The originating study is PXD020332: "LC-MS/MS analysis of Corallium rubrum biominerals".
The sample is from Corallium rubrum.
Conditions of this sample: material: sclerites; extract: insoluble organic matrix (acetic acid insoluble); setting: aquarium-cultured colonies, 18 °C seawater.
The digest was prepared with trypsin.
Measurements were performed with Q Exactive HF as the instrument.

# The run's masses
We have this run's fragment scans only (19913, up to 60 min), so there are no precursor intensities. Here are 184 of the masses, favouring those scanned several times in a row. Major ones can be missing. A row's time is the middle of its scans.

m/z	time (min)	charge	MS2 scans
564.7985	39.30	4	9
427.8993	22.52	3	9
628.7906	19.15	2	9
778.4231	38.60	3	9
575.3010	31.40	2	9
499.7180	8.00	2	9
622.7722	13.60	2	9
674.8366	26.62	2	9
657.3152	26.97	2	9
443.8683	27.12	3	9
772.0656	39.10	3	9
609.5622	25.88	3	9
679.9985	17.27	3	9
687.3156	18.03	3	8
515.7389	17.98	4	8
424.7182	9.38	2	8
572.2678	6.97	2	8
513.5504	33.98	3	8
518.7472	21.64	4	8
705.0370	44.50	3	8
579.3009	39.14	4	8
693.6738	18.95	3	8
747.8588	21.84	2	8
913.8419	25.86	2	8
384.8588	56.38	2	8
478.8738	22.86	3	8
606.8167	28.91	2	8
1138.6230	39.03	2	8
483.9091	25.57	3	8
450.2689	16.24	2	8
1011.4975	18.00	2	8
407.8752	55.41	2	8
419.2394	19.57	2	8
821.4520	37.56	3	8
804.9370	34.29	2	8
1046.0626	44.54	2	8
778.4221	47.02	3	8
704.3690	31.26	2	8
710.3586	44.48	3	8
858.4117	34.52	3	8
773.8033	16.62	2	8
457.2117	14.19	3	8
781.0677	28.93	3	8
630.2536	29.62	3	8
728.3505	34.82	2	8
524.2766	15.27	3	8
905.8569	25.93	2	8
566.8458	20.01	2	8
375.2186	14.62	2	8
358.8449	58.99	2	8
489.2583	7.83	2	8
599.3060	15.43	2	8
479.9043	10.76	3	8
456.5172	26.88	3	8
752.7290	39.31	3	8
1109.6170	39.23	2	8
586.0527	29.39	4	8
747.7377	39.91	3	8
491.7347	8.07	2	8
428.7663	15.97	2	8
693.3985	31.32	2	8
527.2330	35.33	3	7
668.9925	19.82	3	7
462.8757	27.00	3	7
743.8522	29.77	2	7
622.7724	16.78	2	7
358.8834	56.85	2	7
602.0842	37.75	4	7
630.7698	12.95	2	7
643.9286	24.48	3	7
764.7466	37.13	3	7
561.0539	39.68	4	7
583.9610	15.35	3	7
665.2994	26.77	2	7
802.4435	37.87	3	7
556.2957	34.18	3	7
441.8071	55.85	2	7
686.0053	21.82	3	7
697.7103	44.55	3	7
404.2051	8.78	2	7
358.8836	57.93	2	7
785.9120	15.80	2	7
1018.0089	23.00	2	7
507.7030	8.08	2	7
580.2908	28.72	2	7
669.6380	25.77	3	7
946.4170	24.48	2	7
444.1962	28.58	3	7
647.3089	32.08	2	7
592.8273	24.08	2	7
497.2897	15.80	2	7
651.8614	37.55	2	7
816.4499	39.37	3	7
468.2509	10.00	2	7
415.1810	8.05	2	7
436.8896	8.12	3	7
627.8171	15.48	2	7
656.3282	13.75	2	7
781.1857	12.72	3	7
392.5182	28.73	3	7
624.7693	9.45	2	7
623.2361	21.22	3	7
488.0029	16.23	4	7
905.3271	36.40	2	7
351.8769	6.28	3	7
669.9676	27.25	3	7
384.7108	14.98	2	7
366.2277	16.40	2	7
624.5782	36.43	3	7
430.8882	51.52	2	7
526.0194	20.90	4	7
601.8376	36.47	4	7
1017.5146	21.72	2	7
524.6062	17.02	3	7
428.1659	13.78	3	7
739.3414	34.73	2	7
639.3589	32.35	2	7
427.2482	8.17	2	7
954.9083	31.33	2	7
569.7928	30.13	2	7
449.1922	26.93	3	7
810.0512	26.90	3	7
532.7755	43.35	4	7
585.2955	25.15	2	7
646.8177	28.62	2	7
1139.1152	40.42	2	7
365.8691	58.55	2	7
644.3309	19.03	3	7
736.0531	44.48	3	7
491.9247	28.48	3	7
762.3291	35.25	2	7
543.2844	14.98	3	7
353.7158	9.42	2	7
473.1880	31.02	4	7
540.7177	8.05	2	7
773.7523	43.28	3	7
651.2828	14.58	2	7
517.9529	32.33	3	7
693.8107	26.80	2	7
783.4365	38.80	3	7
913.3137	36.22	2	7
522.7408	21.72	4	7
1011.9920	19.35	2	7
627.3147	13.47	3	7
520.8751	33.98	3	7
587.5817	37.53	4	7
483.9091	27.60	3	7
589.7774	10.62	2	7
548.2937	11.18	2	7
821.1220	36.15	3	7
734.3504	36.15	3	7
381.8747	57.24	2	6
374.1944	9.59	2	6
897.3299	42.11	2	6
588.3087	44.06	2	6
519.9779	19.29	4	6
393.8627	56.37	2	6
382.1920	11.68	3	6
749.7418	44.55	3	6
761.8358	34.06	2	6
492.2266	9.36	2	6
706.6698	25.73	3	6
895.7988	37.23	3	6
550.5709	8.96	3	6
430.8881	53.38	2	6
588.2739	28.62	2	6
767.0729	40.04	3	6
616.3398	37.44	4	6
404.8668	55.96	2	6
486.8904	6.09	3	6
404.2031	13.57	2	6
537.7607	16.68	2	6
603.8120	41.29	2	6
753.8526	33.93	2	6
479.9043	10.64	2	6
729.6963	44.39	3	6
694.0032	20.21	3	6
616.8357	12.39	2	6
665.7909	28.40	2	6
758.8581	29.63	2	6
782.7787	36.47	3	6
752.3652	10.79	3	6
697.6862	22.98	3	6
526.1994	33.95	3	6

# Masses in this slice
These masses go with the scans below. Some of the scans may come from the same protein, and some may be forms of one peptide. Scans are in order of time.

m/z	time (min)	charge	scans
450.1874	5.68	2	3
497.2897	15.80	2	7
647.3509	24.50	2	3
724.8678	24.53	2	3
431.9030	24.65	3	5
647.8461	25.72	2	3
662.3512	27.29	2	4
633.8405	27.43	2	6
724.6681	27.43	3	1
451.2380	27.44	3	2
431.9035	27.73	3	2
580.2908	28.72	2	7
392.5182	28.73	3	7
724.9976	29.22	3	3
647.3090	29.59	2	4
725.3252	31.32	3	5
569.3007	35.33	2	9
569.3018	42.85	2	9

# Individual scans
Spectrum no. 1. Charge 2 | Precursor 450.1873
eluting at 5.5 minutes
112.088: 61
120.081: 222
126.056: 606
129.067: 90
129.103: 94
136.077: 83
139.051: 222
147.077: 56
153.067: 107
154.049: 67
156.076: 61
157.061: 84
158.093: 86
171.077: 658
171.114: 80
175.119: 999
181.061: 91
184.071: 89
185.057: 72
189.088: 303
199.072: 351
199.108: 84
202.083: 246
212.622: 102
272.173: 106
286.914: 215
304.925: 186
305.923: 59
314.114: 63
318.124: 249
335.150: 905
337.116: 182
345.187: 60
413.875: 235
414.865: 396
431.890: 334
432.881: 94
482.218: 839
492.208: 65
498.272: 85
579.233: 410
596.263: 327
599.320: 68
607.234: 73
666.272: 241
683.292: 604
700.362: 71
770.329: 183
Rank 1: ESSNFC(cam)R [0.99]
From: Scleritin (I1VRM5, Corallium rubrum)
Peaks accounted for: 175.119 y1, 335.150 y2, 482.218 y3, 596.263 y4, 683.292 y5, 770.329 y6, 158.093 y1-NH3, 318.124 y2-NH3, 579.233 y4-NH3, 666.272 y5-NH3, 199.072 b2-H2O, 189.088 a2, 184.071 int(SN-H2O), 202.083 int(SN), 112.088 imm R-NH3, 120.081 imm F

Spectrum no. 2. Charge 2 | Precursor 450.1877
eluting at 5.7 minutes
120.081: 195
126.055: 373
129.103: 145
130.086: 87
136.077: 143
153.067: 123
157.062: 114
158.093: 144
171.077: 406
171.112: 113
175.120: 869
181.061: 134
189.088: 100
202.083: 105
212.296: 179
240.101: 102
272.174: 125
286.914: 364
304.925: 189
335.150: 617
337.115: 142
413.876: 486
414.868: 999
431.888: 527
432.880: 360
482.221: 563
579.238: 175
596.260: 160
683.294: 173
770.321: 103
The same precursor as scan 1 and at about the same time. The peaks in common include that scan's y1, y2, y3, y4, y5 and y6.
Rank 1: ESSNFC(cam)R [0.99]
From: Scleritin (I1VRM5, Corallium rubrum)
Peaks accounted for: 175.120 y1, 335.150 y2, 482.221 y3, 596.260 y4, 683.294 y5, 770.321 y6, 158.093 y1-NH3, 579.238 y4-NH3, 189.088 a2, 120.081 imm F

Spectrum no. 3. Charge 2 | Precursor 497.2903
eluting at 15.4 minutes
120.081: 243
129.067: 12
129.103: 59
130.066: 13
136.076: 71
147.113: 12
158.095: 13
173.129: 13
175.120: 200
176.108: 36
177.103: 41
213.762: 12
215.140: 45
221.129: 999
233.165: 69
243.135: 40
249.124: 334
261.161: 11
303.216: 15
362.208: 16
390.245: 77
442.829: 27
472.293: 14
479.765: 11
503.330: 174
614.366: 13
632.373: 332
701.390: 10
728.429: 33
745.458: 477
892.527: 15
Rank 1: TFIELSKR [0.99]
From: Scleritin (I1VRM5, Corallium rubrum)
Peaks accounted for: 175.120 y1, 303.216 y2, 390.245 y3, 503.330 y4, 632.373 y5, 745.458 y6, 892.527 y7, 249.124 b2, 362.208 b3, 158.095 y1-NH3, 614.366 y5-H2O, 728.429 y6-NH3, 221.129 a2, 215.140 int(IE-CO), 233.165 int(FI-CO), 243.135 int(IE), 261.161 int(FI), 120.081 imm F

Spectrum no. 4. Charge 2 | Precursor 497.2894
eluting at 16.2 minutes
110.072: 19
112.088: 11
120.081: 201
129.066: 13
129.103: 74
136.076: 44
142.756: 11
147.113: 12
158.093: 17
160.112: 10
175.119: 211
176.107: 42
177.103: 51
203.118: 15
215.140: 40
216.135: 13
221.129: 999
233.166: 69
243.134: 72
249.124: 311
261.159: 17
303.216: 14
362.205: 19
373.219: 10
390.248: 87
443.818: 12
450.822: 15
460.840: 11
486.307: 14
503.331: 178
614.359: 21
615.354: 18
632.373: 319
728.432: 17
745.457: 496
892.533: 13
The same precursor as scan 3. Shared peaks include that scan's b3, y1, y2, y3, y4, y5, y6 and y7.
Rank 1: TFIELSKR [0.99]
From: Scleritin (I1VRM5, Corallium rubrum)
Peaks accounted for: 175.119 y1, 303.216 y2, 390.248 y3, 503.331 y4, 632.373 y5, 745.457 y6, 892.533 y7, 249.124 b2, 362.205 b3, 158.093 y1-NH3, 373.219 y3-NH3, 486.307 y4-NH3, 614.359 y5-H2O, 615.354 y5-NH3, 728.432 y6-NH3, 221.129 a2, 215.140 int(IE-CO), 216.135 int(SK), 233.166 int(FI-CO), 243.134 int(IE), 261.159 int(FI), 112.088 imm R-NH3, 120.081 imm F

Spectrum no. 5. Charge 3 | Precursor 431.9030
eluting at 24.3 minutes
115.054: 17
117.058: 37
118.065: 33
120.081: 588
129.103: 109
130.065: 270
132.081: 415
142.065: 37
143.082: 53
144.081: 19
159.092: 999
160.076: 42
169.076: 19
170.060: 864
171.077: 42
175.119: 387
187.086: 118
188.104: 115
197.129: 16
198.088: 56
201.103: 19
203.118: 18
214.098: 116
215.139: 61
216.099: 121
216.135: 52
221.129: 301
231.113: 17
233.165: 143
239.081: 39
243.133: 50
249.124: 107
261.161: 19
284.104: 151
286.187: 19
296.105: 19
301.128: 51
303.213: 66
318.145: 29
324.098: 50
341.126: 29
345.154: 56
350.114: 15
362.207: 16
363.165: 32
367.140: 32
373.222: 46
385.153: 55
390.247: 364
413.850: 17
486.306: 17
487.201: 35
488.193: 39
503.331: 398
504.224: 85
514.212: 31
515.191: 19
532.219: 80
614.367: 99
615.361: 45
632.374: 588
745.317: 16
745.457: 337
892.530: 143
Relative to scan 3, this peptide measures about 300.12 Da heavier. Recurring here: scan 3's y1, y2, y3, y4, y5, y6 and y7.
Rank 1: WNTFIELSKR [0.99]
From: Scleritin (I1VRM5, Corallium rubrum)
Peaks accounted for: 175.119 y1, 303.213 y2, 390.247 y3, 503.331 y4, 632.374 y5, 745.457 y6, 892.530 y7, 301.128 b2, 286.187 y2-NH3, 373.222 y3-NH3, 486.306 y4-NH3, 614.367 y5-H2O, 284.104 b2-NH3, 385.153 b3-NH3, 532.219 b4-NH3, 188.104 int(NT-CO), 198.088 int(NT-H2O), 215.139 int(IE-CO), 216.099 int(NT), 216.135 int(SK), 221.129 int(TF-CO), 231.113 int(TF-H2O), 233.165 int(FI-CO), 243.133 int(IE), 249.124 int(TF), 261.161 int(FI), 345.154 int(NTF-H2O), 362.207 int(TFI), 363.165 int(NTF), 120.081 imm F, 159.092 imm W

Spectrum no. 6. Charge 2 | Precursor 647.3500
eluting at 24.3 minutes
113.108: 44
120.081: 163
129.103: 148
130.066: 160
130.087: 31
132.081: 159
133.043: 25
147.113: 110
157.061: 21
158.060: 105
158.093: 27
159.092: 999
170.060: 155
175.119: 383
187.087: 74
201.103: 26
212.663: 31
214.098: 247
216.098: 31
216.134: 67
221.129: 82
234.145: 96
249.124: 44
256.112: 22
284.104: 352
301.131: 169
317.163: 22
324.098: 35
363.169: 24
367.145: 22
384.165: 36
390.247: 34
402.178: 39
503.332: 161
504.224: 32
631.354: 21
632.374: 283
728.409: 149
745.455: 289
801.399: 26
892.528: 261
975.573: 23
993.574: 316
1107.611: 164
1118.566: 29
The same neutral mass as scan 5, at another charge and at about the same time. Shared peaks include scan 5's b2, y1, y3, y4, y5, y6 and y7.
Rank 1: WNTFIELSKR [0.99]
From: Scleritin (I1VRM5, Corallium rubrum)
Peaks accounted for: 175.119 y1, 390.247 y3, 503.332 y4, 632.374 y5, 745.455 y6, 892.528 y7, 993.574 y8, 1107.611 y9, 301.131 b2, 402.178 b3, 158.093 y1-NH3, 975.573 y8-H2O, 284.104 b2-NH3, 384.165 b3-H2O, 216.098 int(NT), 216.134 int(SK), 221.129 int(TF-CO), 249.124 int(TF), 363.169 int(NTF), 120.081 imm F, 159.092 imm W

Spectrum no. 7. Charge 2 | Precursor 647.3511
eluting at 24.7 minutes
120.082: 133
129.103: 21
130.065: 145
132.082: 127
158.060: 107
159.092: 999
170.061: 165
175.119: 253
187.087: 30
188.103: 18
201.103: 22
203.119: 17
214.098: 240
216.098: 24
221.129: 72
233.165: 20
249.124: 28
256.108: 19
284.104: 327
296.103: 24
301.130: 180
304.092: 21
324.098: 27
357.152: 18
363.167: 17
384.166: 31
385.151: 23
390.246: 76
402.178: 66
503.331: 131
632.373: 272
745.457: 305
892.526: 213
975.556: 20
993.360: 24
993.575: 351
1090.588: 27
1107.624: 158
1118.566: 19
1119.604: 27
The same neutral mass as scan 5, in a different charge state and at about the same time. The peaks in common include that scan's b2, y1, y3, y4, y5, y6 and y7.
Rank 1: WNTFIELSKR [0.99]
From: Scleritin (I1VRM5, Corallium rubrum)
Peaks accounted for: 175.119 y1, 390.246 y3, 503.331 y4, 632.373 y5, 745.457 y6, 892.526 y7, 993.575 y8, 1107.624 y9, 301.130 b2, 402.178 b3, 975.556 y8-H2O, 1090.588 y9-NH3, 284.104 b2-NH3, 384.166 b3-H2O, 385.151 b3-NH3, 188.103 int(NT-CO), 216.098 int(NT), 221.129 int(TF-CO), 249.124 int(TF), 363.167 int(NTF), 120.082 imm F, 159.092 imm W

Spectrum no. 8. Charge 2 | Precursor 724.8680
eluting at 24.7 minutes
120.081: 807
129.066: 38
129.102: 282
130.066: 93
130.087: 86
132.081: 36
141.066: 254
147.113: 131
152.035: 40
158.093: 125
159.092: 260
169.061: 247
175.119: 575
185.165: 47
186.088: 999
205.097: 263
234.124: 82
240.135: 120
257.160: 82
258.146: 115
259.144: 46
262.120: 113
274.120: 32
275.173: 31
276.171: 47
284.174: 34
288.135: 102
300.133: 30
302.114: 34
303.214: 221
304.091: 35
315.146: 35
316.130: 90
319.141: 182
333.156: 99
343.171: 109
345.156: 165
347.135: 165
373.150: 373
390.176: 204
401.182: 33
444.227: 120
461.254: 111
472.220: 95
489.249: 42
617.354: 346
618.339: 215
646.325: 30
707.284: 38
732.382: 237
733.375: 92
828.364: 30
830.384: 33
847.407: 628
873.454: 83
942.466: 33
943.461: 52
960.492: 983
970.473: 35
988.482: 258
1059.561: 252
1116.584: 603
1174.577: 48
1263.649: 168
Rank 1: ANFGVLN(deam)DWQKR [0.65] or ANFGVLNDWQ(deam)KR [0.35]
The site of the modification is ambiguous.
From: Scleritin (I1VRM5, Corallium rubrum)
Peaks accounted for under the best match: 175.119 y1, 303.214 y2, 617.354 y4, 732.382 y5, 847.407 y6, 960.492 y7, 1059.561 y8, 1116.584 y9, 1263.649 y10, 186.088 b2, 333.156 b3, 390.176 b4, 489.249 b5, 830.384 y6-NH3, 943.461 y7-NH3, 169.061 b2-NH3, 315.146 b3-H2O, 316.130 b3-NH3, 373.150 b4-NH3, 472.220 b5-NH3, 158.093 a2, 461.254 a5, 205.097 int(FG), 234.124 int(NF-CO), 257.160 int(QK), 262.120 int(NF), 274.120 int(DW-CO), 302.114 int(DW), 319.141 int(NFG), 120.081 imm F, 159.092 imm W

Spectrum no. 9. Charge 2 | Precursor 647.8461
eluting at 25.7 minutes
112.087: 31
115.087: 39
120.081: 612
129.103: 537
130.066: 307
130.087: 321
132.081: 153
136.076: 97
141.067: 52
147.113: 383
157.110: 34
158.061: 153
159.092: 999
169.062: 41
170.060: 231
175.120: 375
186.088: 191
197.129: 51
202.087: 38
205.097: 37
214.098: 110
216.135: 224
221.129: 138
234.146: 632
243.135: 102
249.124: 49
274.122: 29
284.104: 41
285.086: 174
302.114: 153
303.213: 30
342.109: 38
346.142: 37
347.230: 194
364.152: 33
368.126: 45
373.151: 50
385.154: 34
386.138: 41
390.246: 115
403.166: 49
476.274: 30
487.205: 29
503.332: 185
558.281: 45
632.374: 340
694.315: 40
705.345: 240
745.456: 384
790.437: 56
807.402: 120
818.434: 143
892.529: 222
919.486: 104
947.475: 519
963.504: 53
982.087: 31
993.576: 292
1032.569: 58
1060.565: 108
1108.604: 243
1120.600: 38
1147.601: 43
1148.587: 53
Compared with scan 7, the neutral mass is about 0.99 Da heavier. Recurring here: that scan's y1, y3, y4, y5, y6, y7 and y8. Shifted by that mass: that scan's b2 to 302.114, b3 to 403.166, y9 to 1108.604.
Rank 1: WN(deam)TFIELSKR [0.99]
From: Scleritin (I1VRM5, Corallium rubrum)
Peaks accounted for: 175.120 y1, 303.213 y2, 390.246 y3, 503.332 y4, 632.374 y5, 745.456 y6, 892.529 y7, 993.576 y8, 1108.604 y9, 302.114 b2, 403.166 b3, 157.110 y1-H2O, 284.104 b2-H2O, 285.086 b2-NH3, 385.154 b3-H2O, 386.138 b3-NH3, 274.122 a2, 216.135 int(SK), 221.129 int(TF-CO), 243.135 int(IE), 249.124 int(TF), 346.142 int(N(deam)TF-H2O), 364.152 int(N(deam)TF), 112.087 imm R-NH3, 120.081 imm F, 159.092 imm W

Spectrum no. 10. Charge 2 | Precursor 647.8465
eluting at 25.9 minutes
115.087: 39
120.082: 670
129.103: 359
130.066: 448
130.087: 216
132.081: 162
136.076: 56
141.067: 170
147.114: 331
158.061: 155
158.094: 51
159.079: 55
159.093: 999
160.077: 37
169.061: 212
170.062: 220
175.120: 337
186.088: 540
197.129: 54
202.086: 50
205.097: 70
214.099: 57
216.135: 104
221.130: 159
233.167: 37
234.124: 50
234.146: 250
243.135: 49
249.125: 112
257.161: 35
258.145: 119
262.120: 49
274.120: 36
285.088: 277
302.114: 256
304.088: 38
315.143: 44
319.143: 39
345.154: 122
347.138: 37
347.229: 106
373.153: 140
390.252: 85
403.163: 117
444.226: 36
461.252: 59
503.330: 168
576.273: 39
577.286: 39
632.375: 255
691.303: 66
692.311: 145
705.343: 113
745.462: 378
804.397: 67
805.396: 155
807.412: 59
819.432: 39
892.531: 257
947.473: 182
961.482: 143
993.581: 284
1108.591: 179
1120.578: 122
The same precursor as scan 9 and at about the same time. Recurring here: scan 9's y1, y3, y4, y5, y6, y7, y8 and y9.
Rank 1: WN(deam)TFIELSKR [0.99]
From: Scleritin (I1VRM5, Corallium rubrum)
Peaks accounted for: 175.120 y1, 390.252 y3, 503.330 y4, 632.375 y5, 745.462 y6, 892.531 y7, 993.581 y8, 1108.591 y9, 302.114 b2, 403.163 b3, 1120.578 b9, 158.094 y1-NH3, 285.088 b2-NH3, 274.120 a2, 216.135 int(SK), 221.130 int(TF-CO), 243.135 int(IE), 249.125 int(TF), 120.082 imm F, 159.093 imm W

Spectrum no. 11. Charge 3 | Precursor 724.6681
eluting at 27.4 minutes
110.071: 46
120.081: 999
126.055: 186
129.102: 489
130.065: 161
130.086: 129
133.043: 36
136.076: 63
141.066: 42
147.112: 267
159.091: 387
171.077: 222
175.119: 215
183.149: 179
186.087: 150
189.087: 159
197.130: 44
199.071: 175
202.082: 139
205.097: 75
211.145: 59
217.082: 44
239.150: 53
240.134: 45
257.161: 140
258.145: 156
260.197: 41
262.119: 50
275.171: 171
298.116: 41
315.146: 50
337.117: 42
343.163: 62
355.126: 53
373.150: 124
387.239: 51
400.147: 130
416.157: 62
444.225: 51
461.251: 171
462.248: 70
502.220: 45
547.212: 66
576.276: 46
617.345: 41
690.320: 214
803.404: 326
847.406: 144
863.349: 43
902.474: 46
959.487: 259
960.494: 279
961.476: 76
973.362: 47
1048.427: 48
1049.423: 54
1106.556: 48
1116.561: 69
Rank 1: ESSNFC(cam)RANFGVLNDWQK [0.99]
From: Scleritin (I1VRM5, Corallium rubrum)
Peaks accounted for: 147.112 y1, 275.171 y2, 461.251 y3, 576.276 y4, 690.320 y5, 803.404 y6, 902.474 y7, 959.487 y8, 1106.556 y9, 217.082 b2, 129.102 y1-H2O, 130.086 y1-NH3, 257.161 y2-H2O, 258.145 y2-NH3, 444.225 y3-NH3, 199.071 b2-H2O, 400.147 b4-H2O, 547.212 b5-H2O, 863.349 b7-H2O, 1048.427 b9-H2O, 189.087 a2, 186.087 int(AN), 202.082 int(SN), 205.097 int(FG), 262.119 int(NF), 315.146 int(WQ), 343.163 int(LND), 416.157 int(NDW), 502.220 int(C(cam)RAN), 120.081 imm F, 133.043 imm C(cam), 159.091 imm W, 960.494 y8 iso1, 1049.423 b9-H2O iso1

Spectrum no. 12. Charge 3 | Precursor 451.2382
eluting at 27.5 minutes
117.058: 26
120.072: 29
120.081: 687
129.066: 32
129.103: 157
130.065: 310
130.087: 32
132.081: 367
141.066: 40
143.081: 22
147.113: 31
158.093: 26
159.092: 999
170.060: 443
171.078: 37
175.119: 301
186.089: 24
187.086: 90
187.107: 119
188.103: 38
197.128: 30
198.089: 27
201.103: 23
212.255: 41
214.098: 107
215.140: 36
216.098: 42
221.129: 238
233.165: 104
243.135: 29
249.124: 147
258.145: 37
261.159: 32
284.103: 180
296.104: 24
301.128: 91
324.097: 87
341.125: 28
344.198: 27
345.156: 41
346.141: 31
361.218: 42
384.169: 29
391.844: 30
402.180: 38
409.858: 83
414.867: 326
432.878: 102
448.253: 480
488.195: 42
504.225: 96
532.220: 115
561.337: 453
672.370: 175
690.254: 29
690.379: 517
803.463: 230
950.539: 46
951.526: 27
Compared with scan 7, the neutral mass is about 58.01 Da heavier. Recurring here: that scan's b2, b3 and y1. Shifted by that mass: that scan's y3 to 448.253, y4 to 561.337, y5 to 690.379, y6 to 803.463, y7 to 950.539.
Rank 1: WNTFIELSK(cm)R [0.75]
From: Scleritin (I1VRM5, Corallium rubrum), if the peptide is right
Peaks accounted for: 175.119 y1, 361.218 y2, 448.253 y3, 561.337 y4, 690.379 y5, 803.463 y6, 950.539 y7, 301.128 b2, 402.180 b3, 158.093 y1-NH3, 344.198 y2-NH3, 672.370 y5-H2O, 284.103 b2-NH3, 384.169 b3-H2O, 532.220 b4-NH3, 188.103 int(NT-CO), 198.089 int(NT-H2O), 215.140 int(IE-CO), 216.098 int(NT), 221.129 int(TF-CO), 233.165 int(FI-CO), 243.135 int(IE), 249.124 int(TF), 261.159 int(FI), 120.081 imm F, 159.092 imm W

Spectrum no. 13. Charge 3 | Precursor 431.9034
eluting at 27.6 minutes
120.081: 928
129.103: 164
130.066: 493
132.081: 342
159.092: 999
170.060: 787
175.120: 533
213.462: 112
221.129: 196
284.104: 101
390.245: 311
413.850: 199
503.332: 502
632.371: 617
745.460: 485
The same neutral mass as scan 7, in a different charge state, but 3 min later. The peaks in common include that scan's y1, y3, y4, y5 and y6.
Rank 1: WNTFIELSKR [0.99]
From: Scleritin (I1VRM5, Corallium rubrum)
Peaks accounted for: 175.120 y1, 390.245 y3, 503.332 y4, 632.371 y5, 745.460 y6, 284.104 b2-NH3, 120.081 imm F, 159.092 imm W

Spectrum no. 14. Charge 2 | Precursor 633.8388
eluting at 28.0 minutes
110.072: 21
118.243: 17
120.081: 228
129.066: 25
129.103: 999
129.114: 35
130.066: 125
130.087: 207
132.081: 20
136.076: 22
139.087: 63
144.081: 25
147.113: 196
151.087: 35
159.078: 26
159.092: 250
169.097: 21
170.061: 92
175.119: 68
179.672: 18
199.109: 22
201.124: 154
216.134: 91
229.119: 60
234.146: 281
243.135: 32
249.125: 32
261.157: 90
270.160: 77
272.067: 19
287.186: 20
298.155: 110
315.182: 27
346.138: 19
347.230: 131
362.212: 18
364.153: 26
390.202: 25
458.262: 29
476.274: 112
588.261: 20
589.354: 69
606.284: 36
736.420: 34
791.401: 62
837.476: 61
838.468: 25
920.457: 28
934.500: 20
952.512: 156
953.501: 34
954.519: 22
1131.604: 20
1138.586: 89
Rank 1: KWN(deam)TFIELSK [0.99]
From: Scleritin (I1VRM5, Corallium rubrum)
Peaks accounted for: 147.113 y1, 234.146 y2, 347.230 y3, 476.274 y4, 589.354 y5, 736.420 y6, 837.476 y7, 952.512 y8, 1138.586 y9, 315.182 b2, 791.401 b6, 920.457 b7, 129.103 y1-H2O, 130.087 y1-NH3, 216.134 y2-H2O, 458.262 y4-H2O, 934.500 y8-H2O, 298.155 b2-NH3, 287.186 a2, 201.124 int(LS), 243.135 int(IE), 249.125 int(TF), 346.138 int(N(deam)TF-H2O), 362.212 int(TFI), 364.153 int(N(deam)TF), 390.202 int(FIE), 120.081 imm F, 159.092 imm W

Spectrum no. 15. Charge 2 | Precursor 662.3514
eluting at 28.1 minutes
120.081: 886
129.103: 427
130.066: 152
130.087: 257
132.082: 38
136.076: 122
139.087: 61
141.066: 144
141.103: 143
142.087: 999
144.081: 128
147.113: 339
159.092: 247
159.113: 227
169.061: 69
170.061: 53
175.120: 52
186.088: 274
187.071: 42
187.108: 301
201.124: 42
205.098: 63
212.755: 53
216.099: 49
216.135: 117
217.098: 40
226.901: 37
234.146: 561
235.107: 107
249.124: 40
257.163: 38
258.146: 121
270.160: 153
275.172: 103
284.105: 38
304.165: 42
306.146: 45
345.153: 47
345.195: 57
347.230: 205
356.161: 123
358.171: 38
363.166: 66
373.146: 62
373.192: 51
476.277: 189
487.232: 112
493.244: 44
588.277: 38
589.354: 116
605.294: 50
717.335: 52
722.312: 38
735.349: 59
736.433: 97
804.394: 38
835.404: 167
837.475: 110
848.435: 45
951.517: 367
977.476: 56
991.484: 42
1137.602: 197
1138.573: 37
Against scan 14, this peptide measures about 57.03 Da heavier. Shared peaks include scan 14's y1, y2, y3, y4, y5, y6 and y7. Moved by the same mass: that scan's b6 to 848.435, b7 to 977.476.
Rank 1: K(cm)WNTFIELSK [0.70]
From: Scleritin (I1VRM5, Corallium rubrum), if the peptide is right
Peaks accounted for: 147.113 y1, 234.146 y2, 347.230 y3, 476.277 y4, 589.354 y5, 736.433 y6, 837.475 y7, 951.517 y8, 1137.602 y9, 373.192 b2, 487.232 b3, 588.277 b4, 735.349 b5, 848.435 b6, 977.476 b7, 129.103 y1-H2O, 130.087 y1-NH3, 216.135 y2-H2O, 356.161 b2-NH3, 717.335 b5-H2O, 159.113 a1, 345.195 a2, 201.124 int(LS), 216.099 int(NT), 249.124 int(TF), 363.166 int(NTF), 120.081 imm F, 159.092 imm W

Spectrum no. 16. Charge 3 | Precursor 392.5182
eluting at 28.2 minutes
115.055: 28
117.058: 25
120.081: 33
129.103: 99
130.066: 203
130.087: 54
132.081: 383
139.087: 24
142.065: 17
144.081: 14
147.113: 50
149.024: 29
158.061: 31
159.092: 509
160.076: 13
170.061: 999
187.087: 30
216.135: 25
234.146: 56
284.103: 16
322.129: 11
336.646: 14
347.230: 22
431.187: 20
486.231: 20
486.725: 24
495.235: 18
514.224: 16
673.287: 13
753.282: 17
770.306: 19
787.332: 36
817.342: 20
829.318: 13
Against scan 14, this peptide measures about 91.13 Da lighter. Recurring here: scan 14's y1, y2 and y3. Moved by the same mass: that scan's b7 to 829.318 (b6 here).
Rank 1: WNTFIELSK + a calcium ion in place of two protons (+37.947 Da) (site open) [0.75]
From: Scleritin (I1VRM5, Corallium rubrum), if the peptide is right
Peaks accounted for: 147.113 y1, 234.146 y2, 347.230 y3, 514.224 y4, 495.235 y8 2+, 829.318 b6, 129.103 y1-H2O, 130.087 y1-NH3, 216.135 y2-H2O, 486.231 y8-H2O 2+, 486.725 y8-NH3 2+, 284.103 b2-NH3, 120.081 imm F, 159.092 imm W

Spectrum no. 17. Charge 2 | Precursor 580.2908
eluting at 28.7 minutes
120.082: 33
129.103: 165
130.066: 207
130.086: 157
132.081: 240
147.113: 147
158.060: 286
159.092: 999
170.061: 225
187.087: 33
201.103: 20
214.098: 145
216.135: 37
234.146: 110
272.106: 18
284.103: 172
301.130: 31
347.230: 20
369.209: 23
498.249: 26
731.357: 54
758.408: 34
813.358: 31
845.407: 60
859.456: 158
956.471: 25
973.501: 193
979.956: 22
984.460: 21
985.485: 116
Relative to scan 6, the neutral mass is about 134.12 Da lighter. The peaks in common include scan 6's b2. Moved by the same mass: that scan's y7 to 758.408 (y6 here), y8 to 859.456 (y7 here), y9 to 973.501 (y8 here).
Rank 1: WNTFIELSK and a sodium ion in place of a proton (+21.982 Da), position not fixed by the fragments [0.90]
From: Scleritin (I1VRM5, Corallium rubrum)
Peaks accounted for: 147.113 y1, 234.146 y2, 347.230 y3, 758.408 y6, 859.456 y7, 973.501 y8, 301.130 b2, 813.358 b6, 129.103 y1-H2O, 130.086 y1-NH3, 216.135 y2-H2O, 956.471 y8-NH3, 284.103 b2-NH3, 120.082 imm F, 159.092 imm W

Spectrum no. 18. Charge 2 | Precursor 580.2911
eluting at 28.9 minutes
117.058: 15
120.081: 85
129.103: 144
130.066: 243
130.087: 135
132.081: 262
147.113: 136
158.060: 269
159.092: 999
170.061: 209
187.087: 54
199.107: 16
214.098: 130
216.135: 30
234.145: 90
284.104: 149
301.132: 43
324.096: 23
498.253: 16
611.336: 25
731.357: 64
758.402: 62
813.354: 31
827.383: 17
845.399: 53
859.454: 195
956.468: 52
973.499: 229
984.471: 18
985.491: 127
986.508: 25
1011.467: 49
The same precursor as scan 17 and at about the same time. The peaks in common include that scan's b2, b6, y1, y2, y6, y7 and y8.
Rank 1: WNTFIELSK with a sodium ion in place of a proton (+21.982 Da); the site is not settled [0.90]
From: Scleritin (I1VRM5, Corallium rubrum)
Peaks accounted for: 147.113 y1, 234.145 y2, 498.253 y4, 611.336 y5, 758.402 y6, 859.454 y7, 973.499 y8, 301.132 b2, 813.354 b6, 129.103 y1-H2O, 130.087 y1-NH3, 216.135 y2-H2O, 956.468 y8-NH3, 284.104 b2-NH3, 120.081 imm F, 159.092 imm W

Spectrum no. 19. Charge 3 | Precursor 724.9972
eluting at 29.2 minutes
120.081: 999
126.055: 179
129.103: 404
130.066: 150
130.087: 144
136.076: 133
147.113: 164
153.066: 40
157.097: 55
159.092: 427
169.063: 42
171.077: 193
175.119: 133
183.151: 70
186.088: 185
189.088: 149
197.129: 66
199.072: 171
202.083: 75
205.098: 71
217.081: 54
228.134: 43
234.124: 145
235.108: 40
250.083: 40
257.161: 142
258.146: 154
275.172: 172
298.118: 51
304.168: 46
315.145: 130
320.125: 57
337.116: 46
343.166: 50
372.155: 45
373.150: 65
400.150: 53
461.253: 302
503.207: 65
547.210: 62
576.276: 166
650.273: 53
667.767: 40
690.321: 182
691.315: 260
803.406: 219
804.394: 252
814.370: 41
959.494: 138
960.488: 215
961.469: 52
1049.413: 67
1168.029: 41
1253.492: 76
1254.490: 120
Rank 1: ESSNFC(cam)RAN(deam)FGVLNDWQK [0.45] or ESSN(deam)FC(cam)RANFGVLNDWQK [0.40]
From: Scleritin (I1VRM5, Corallium rubrum)
Peaks accounted for under the best match: 147.113 y1, 275.172 y2, 461.253 y3, 576.276 y4, 690.321 y5, 803.406 y6, 959.494 y8, 217.081 b2, 129.103 y1-H2O, 130.087 y1-NH3, 257.161 y2-H2O, 258.146 y2-NH3, 199.072 b2-H2O, 400.150 b4-H2O, 547.210 b5-H2O, 1049.413 b9-H2O, 1253.492 b11-H2O, 1254.490 b11-NH3, 189.088 a2, 157.097 int(GV), 202.083 int(SN), 205.098 int(FG), 228.134 int(LN), 304.168 int(FGV), 315.145 int(WQ), 320.125 int(N(deam)FG), 503.207 int(C(cam)RAN(deam)), 120.081 imm F, 159.092 imm W

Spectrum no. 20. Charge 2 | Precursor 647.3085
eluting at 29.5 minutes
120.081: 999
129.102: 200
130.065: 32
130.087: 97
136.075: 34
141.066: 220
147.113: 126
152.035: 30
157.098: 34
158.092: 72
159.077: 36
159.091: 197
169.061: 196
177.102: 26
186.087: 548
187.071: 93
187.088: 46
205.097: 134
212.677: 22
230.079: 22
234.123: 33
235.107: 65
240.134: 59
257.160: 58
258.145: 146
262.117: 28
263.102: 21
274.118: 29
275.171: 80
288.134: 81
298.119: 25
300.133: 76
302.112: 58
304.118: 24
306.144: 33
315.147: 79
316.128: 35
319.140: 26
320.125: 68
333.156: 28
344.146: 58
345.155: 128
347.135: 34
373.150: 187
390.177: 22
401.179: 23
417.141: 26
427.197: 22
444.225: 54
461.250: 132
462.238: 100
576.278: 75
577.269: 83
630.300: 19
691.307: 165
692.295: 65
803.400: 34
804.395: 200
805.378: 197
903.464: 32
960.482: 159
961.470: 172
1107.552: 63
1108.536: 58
Rank 1: ANFGVLN(deam)DWQK via the M+1 peak [0.85]
From: Scleritin (I1VRM5, Corallium rubrum)
Peaks accounted for: 147.113 y1, 275.171 y2, 461.250 y3, 576.278 y4, 691.307 y5, 804.395 y6, 903.464 y7, 960.482 y8, 1107.552 y9, 186.087 b2, 333.156 b3, 390.177 b4, 129.102 y1-H2O, 130.087 y1-NH3, 257.160 y2-H2O, 258.145 y2-NH3, 444.225 y3-NH3, 169.061 b2-NH3, 315.147 b3-H2O, 316.128 b3-NH3, 373.150 b4-NH3, 158.092 a2, 157.098 int(GV), 177.102 int(FG-CO), 205.097 int(FG), 234.123 int(NF-CO), 262.117 int(NF), 274.118 int(DW-CO), 302.112 int(DW), 319.140 int(NFG), 344.146 int(LN(deam)D), 417.141 int(N(deam)DW), 120.081 imm F, 159.091 imm W, 187.088 b2 iso1

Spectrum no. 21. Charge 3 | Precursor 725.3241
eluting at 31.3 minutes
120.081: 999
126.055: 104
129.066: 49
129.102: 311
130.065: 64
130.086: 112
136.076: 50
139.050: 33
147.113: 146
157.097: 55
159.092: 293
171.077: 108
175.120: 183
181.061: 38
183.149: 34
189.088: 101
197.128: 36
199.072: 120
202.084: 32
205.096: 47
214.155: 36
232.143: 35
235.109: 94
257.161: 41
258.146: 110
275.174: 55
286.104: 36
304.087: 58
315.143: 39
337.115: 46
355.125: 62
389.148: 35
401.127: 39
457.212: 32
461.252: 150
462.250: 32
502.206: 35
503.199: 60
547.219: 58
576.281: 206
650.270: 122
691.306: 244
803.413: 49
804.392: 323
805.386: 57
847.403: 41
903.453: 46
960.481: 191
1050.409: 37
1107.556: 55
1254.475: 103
Rank 1: ESSNFC(cam)R(cit)ANFGVLN(deam)DWQK [0.45] or ESSNFC(cam)RAN(deam)FGVLN(deam)DWQK [0.40] or ESSN(deam)FC(cam)RANFGVLN(deam)DWQK [0.10]
The site of the modification is ambiguous.
From: Scleritin (I1VRM5, Corallium rubrum)
Peaks accounted for under the best match: 147.113 y1, 275.174 y2, 461.252 y3, 576.281 y4, 691.306 y5, 804.392 y6, 903.453 y7, 960.481 y8, 1107.556 y9, 805.386 y13 2+, 129.102 y1-H2O, 130.086 y1-NH3, 257.161 y2-H2O, 258.146 y2-NH3, 199.072 b2-H2O, 286.104 b3-H2O, 401.127 b4-NH3, 547.219 b5-H2O, 1050.409 b9-NH3, 1254.475 b11-NH3, 189.088 a2, 157.097 int(GV), 202.084 int(SN), 205.096 int(FG), 120.081 imm F, 159.092 imm W

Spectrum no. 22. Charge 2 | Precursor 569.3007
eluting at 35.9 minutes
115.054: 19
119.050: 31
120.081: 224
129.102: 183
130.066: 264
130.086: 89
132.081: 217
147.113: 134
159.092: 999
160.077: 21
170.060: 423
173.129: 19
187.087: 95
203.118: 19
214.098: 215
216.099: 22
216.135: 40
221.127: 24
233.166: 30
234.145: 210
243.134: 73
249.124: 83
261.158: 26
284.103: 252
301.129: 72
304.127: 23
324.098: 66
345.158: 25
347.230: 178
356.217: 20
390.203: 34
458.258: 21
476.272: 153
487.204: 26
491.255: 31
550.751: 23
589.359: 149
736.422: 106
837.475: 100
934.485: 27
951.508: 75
Relative to scan 17, the neutral mass is about 21.98 Da lighter. Recurring here: scan 17's b2, y1, y2 and y3. Moved by the same mass: that scan's y6 to 736.422, y7 to 837.475, y8 to 951.508.
Rank 1: WNTFIELSK [0.99]
From: Scleritin (I1VRM5, Corallium rubrum)
Peaks accounted for: 147.113 y1, 234.145 y2, 347.230 y3, 476.272 y4, 589.359 y5, 736.422 y6, 837.475 y7, 951.508 y8, 301.129 b2, 129.102 y1-H2O, 130.086 y1-NH3, 216.135 y2-H2O, 458.258 y4-H2O, 934.485 y8-NH3, 284.103 b2-NH3, 216.099 int(NT), 221.127 int(TF-CO), 233.166 int(FI-CO), 243.134 int(IE), 249.124 int(TF), 261.158 int(FI), 356.217 int(IEL), 390.203 int(FIE), 120.081 imm F, 159.092 imm W

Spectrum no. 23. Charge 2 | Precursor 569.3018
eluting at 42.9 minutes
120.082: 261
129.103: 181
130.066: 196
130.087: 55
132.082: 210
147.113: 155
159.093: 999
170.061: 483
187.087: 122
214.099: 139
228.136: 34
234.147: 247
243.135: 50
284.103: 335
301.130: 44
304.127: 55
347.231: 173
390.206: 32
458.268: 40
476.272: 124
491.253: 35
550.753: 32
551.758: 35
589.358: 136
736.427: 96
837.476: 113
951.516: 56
The same precursor as scan 22, but 7 min later. The peaks in common include scan 22's y1, y2, y3, y4, y5, y6, y7 and y8.
Rank 1: WNTFIELSK [0.99]
From: Scleritin (I1VRM5, Corallium rubrum)
Peaks accounted for: 147.113 y1, 234.147 y2, 347.231 y3, 476.272 y4, 589.358 y5, 736.427 y6, 837.476 y7, 951.516 y8, 301.130 b2, 129.103 y1-H2O, 130.087 y1-NH3, 284.103 b2-NH3, 243.135 int(IE), 390.206 int(FIE), 491.253 int(TFIE), 120.082 imm F, 159.093 imm W

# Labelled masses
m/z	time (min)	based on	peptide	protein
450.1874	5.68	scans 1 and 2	ESSNFC(cam)R	Scleritin (I1VRM5)
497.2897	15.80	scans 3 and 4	TFIELSKR	Scleritin (I1VRM5)
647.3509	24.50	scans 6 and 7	WNTFIELSKR	Scleritin (I1VRM5)
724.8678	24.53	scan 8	ANFGVLN(deam)DWQKR (site uncertain)	Scleritin (I1VRM5)
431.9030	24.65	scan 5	WNTFIELSKR	Scleritin (I1VRM5)
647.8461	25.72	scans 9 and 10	WN(deam)TFIELSKR	Scleritin (I1VRM5)
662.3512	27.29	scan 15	K(cm)WNTFIELSK (uncertain)	Scleritin (I1VRM5), if the peptide is right
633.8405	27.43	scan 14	KWN(deam)TFIELSK	Scleritin (I1VRM5)
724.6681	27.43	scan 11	ESSNFC(cam)RANFGVLNDWQK	Scleritin (I1VRM5)
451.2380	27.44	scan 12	WNTFIELSK(cm)R (uncertain)	Scleritin (I1VRM5), if the peptide is right
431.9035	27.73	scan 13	WNTFIELSKR	Scleritin (I1VRM5)
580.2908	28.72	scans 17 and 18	WNTFIELSK with a sodium ion in place of a proton (+21.982 Da) (unlocalised)	Scleritin (I1VRM5)
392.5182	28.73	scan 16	WNTFIELSK with a calcium ion in place of two protons (+37.947 Da) (unlocalised) (uncertain)	Scleritin (I1VRM5), if the peptide is right
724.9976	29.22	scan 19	ESSNFC(cam)RAN(deam)FGVLNDWQK (uncertain)	Scleritin (I1VRM5)
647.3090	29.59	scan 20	ANFGVLN(deam)DWQK via the M+1 peak	Scleritin (I1VRM5)
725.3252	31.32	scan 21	ESSNFC(cam)R(cit)ANFGVLN(deam)DWQK (site uncertain)	Scleritin (I1VRM5)
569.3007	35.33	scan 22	WNTFIELSK	Scleritin (I1VRM5)
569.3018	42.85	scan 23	WNTFIELSK	Scleritin (I1VRM5)

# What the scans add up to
- Scans 1, 2, 3, 4, 5, 6, 7, 8, 9, 10, 11, 13, 14, 17, 18, 19, 20, 21, 22 and 23: 8 peptides of Scleritin (I1VRM5, Corallium rubrum). These scans cover residues 57-67 and 71-89 of its 155 residues. Scans 12, 15 and 16 may belong here too.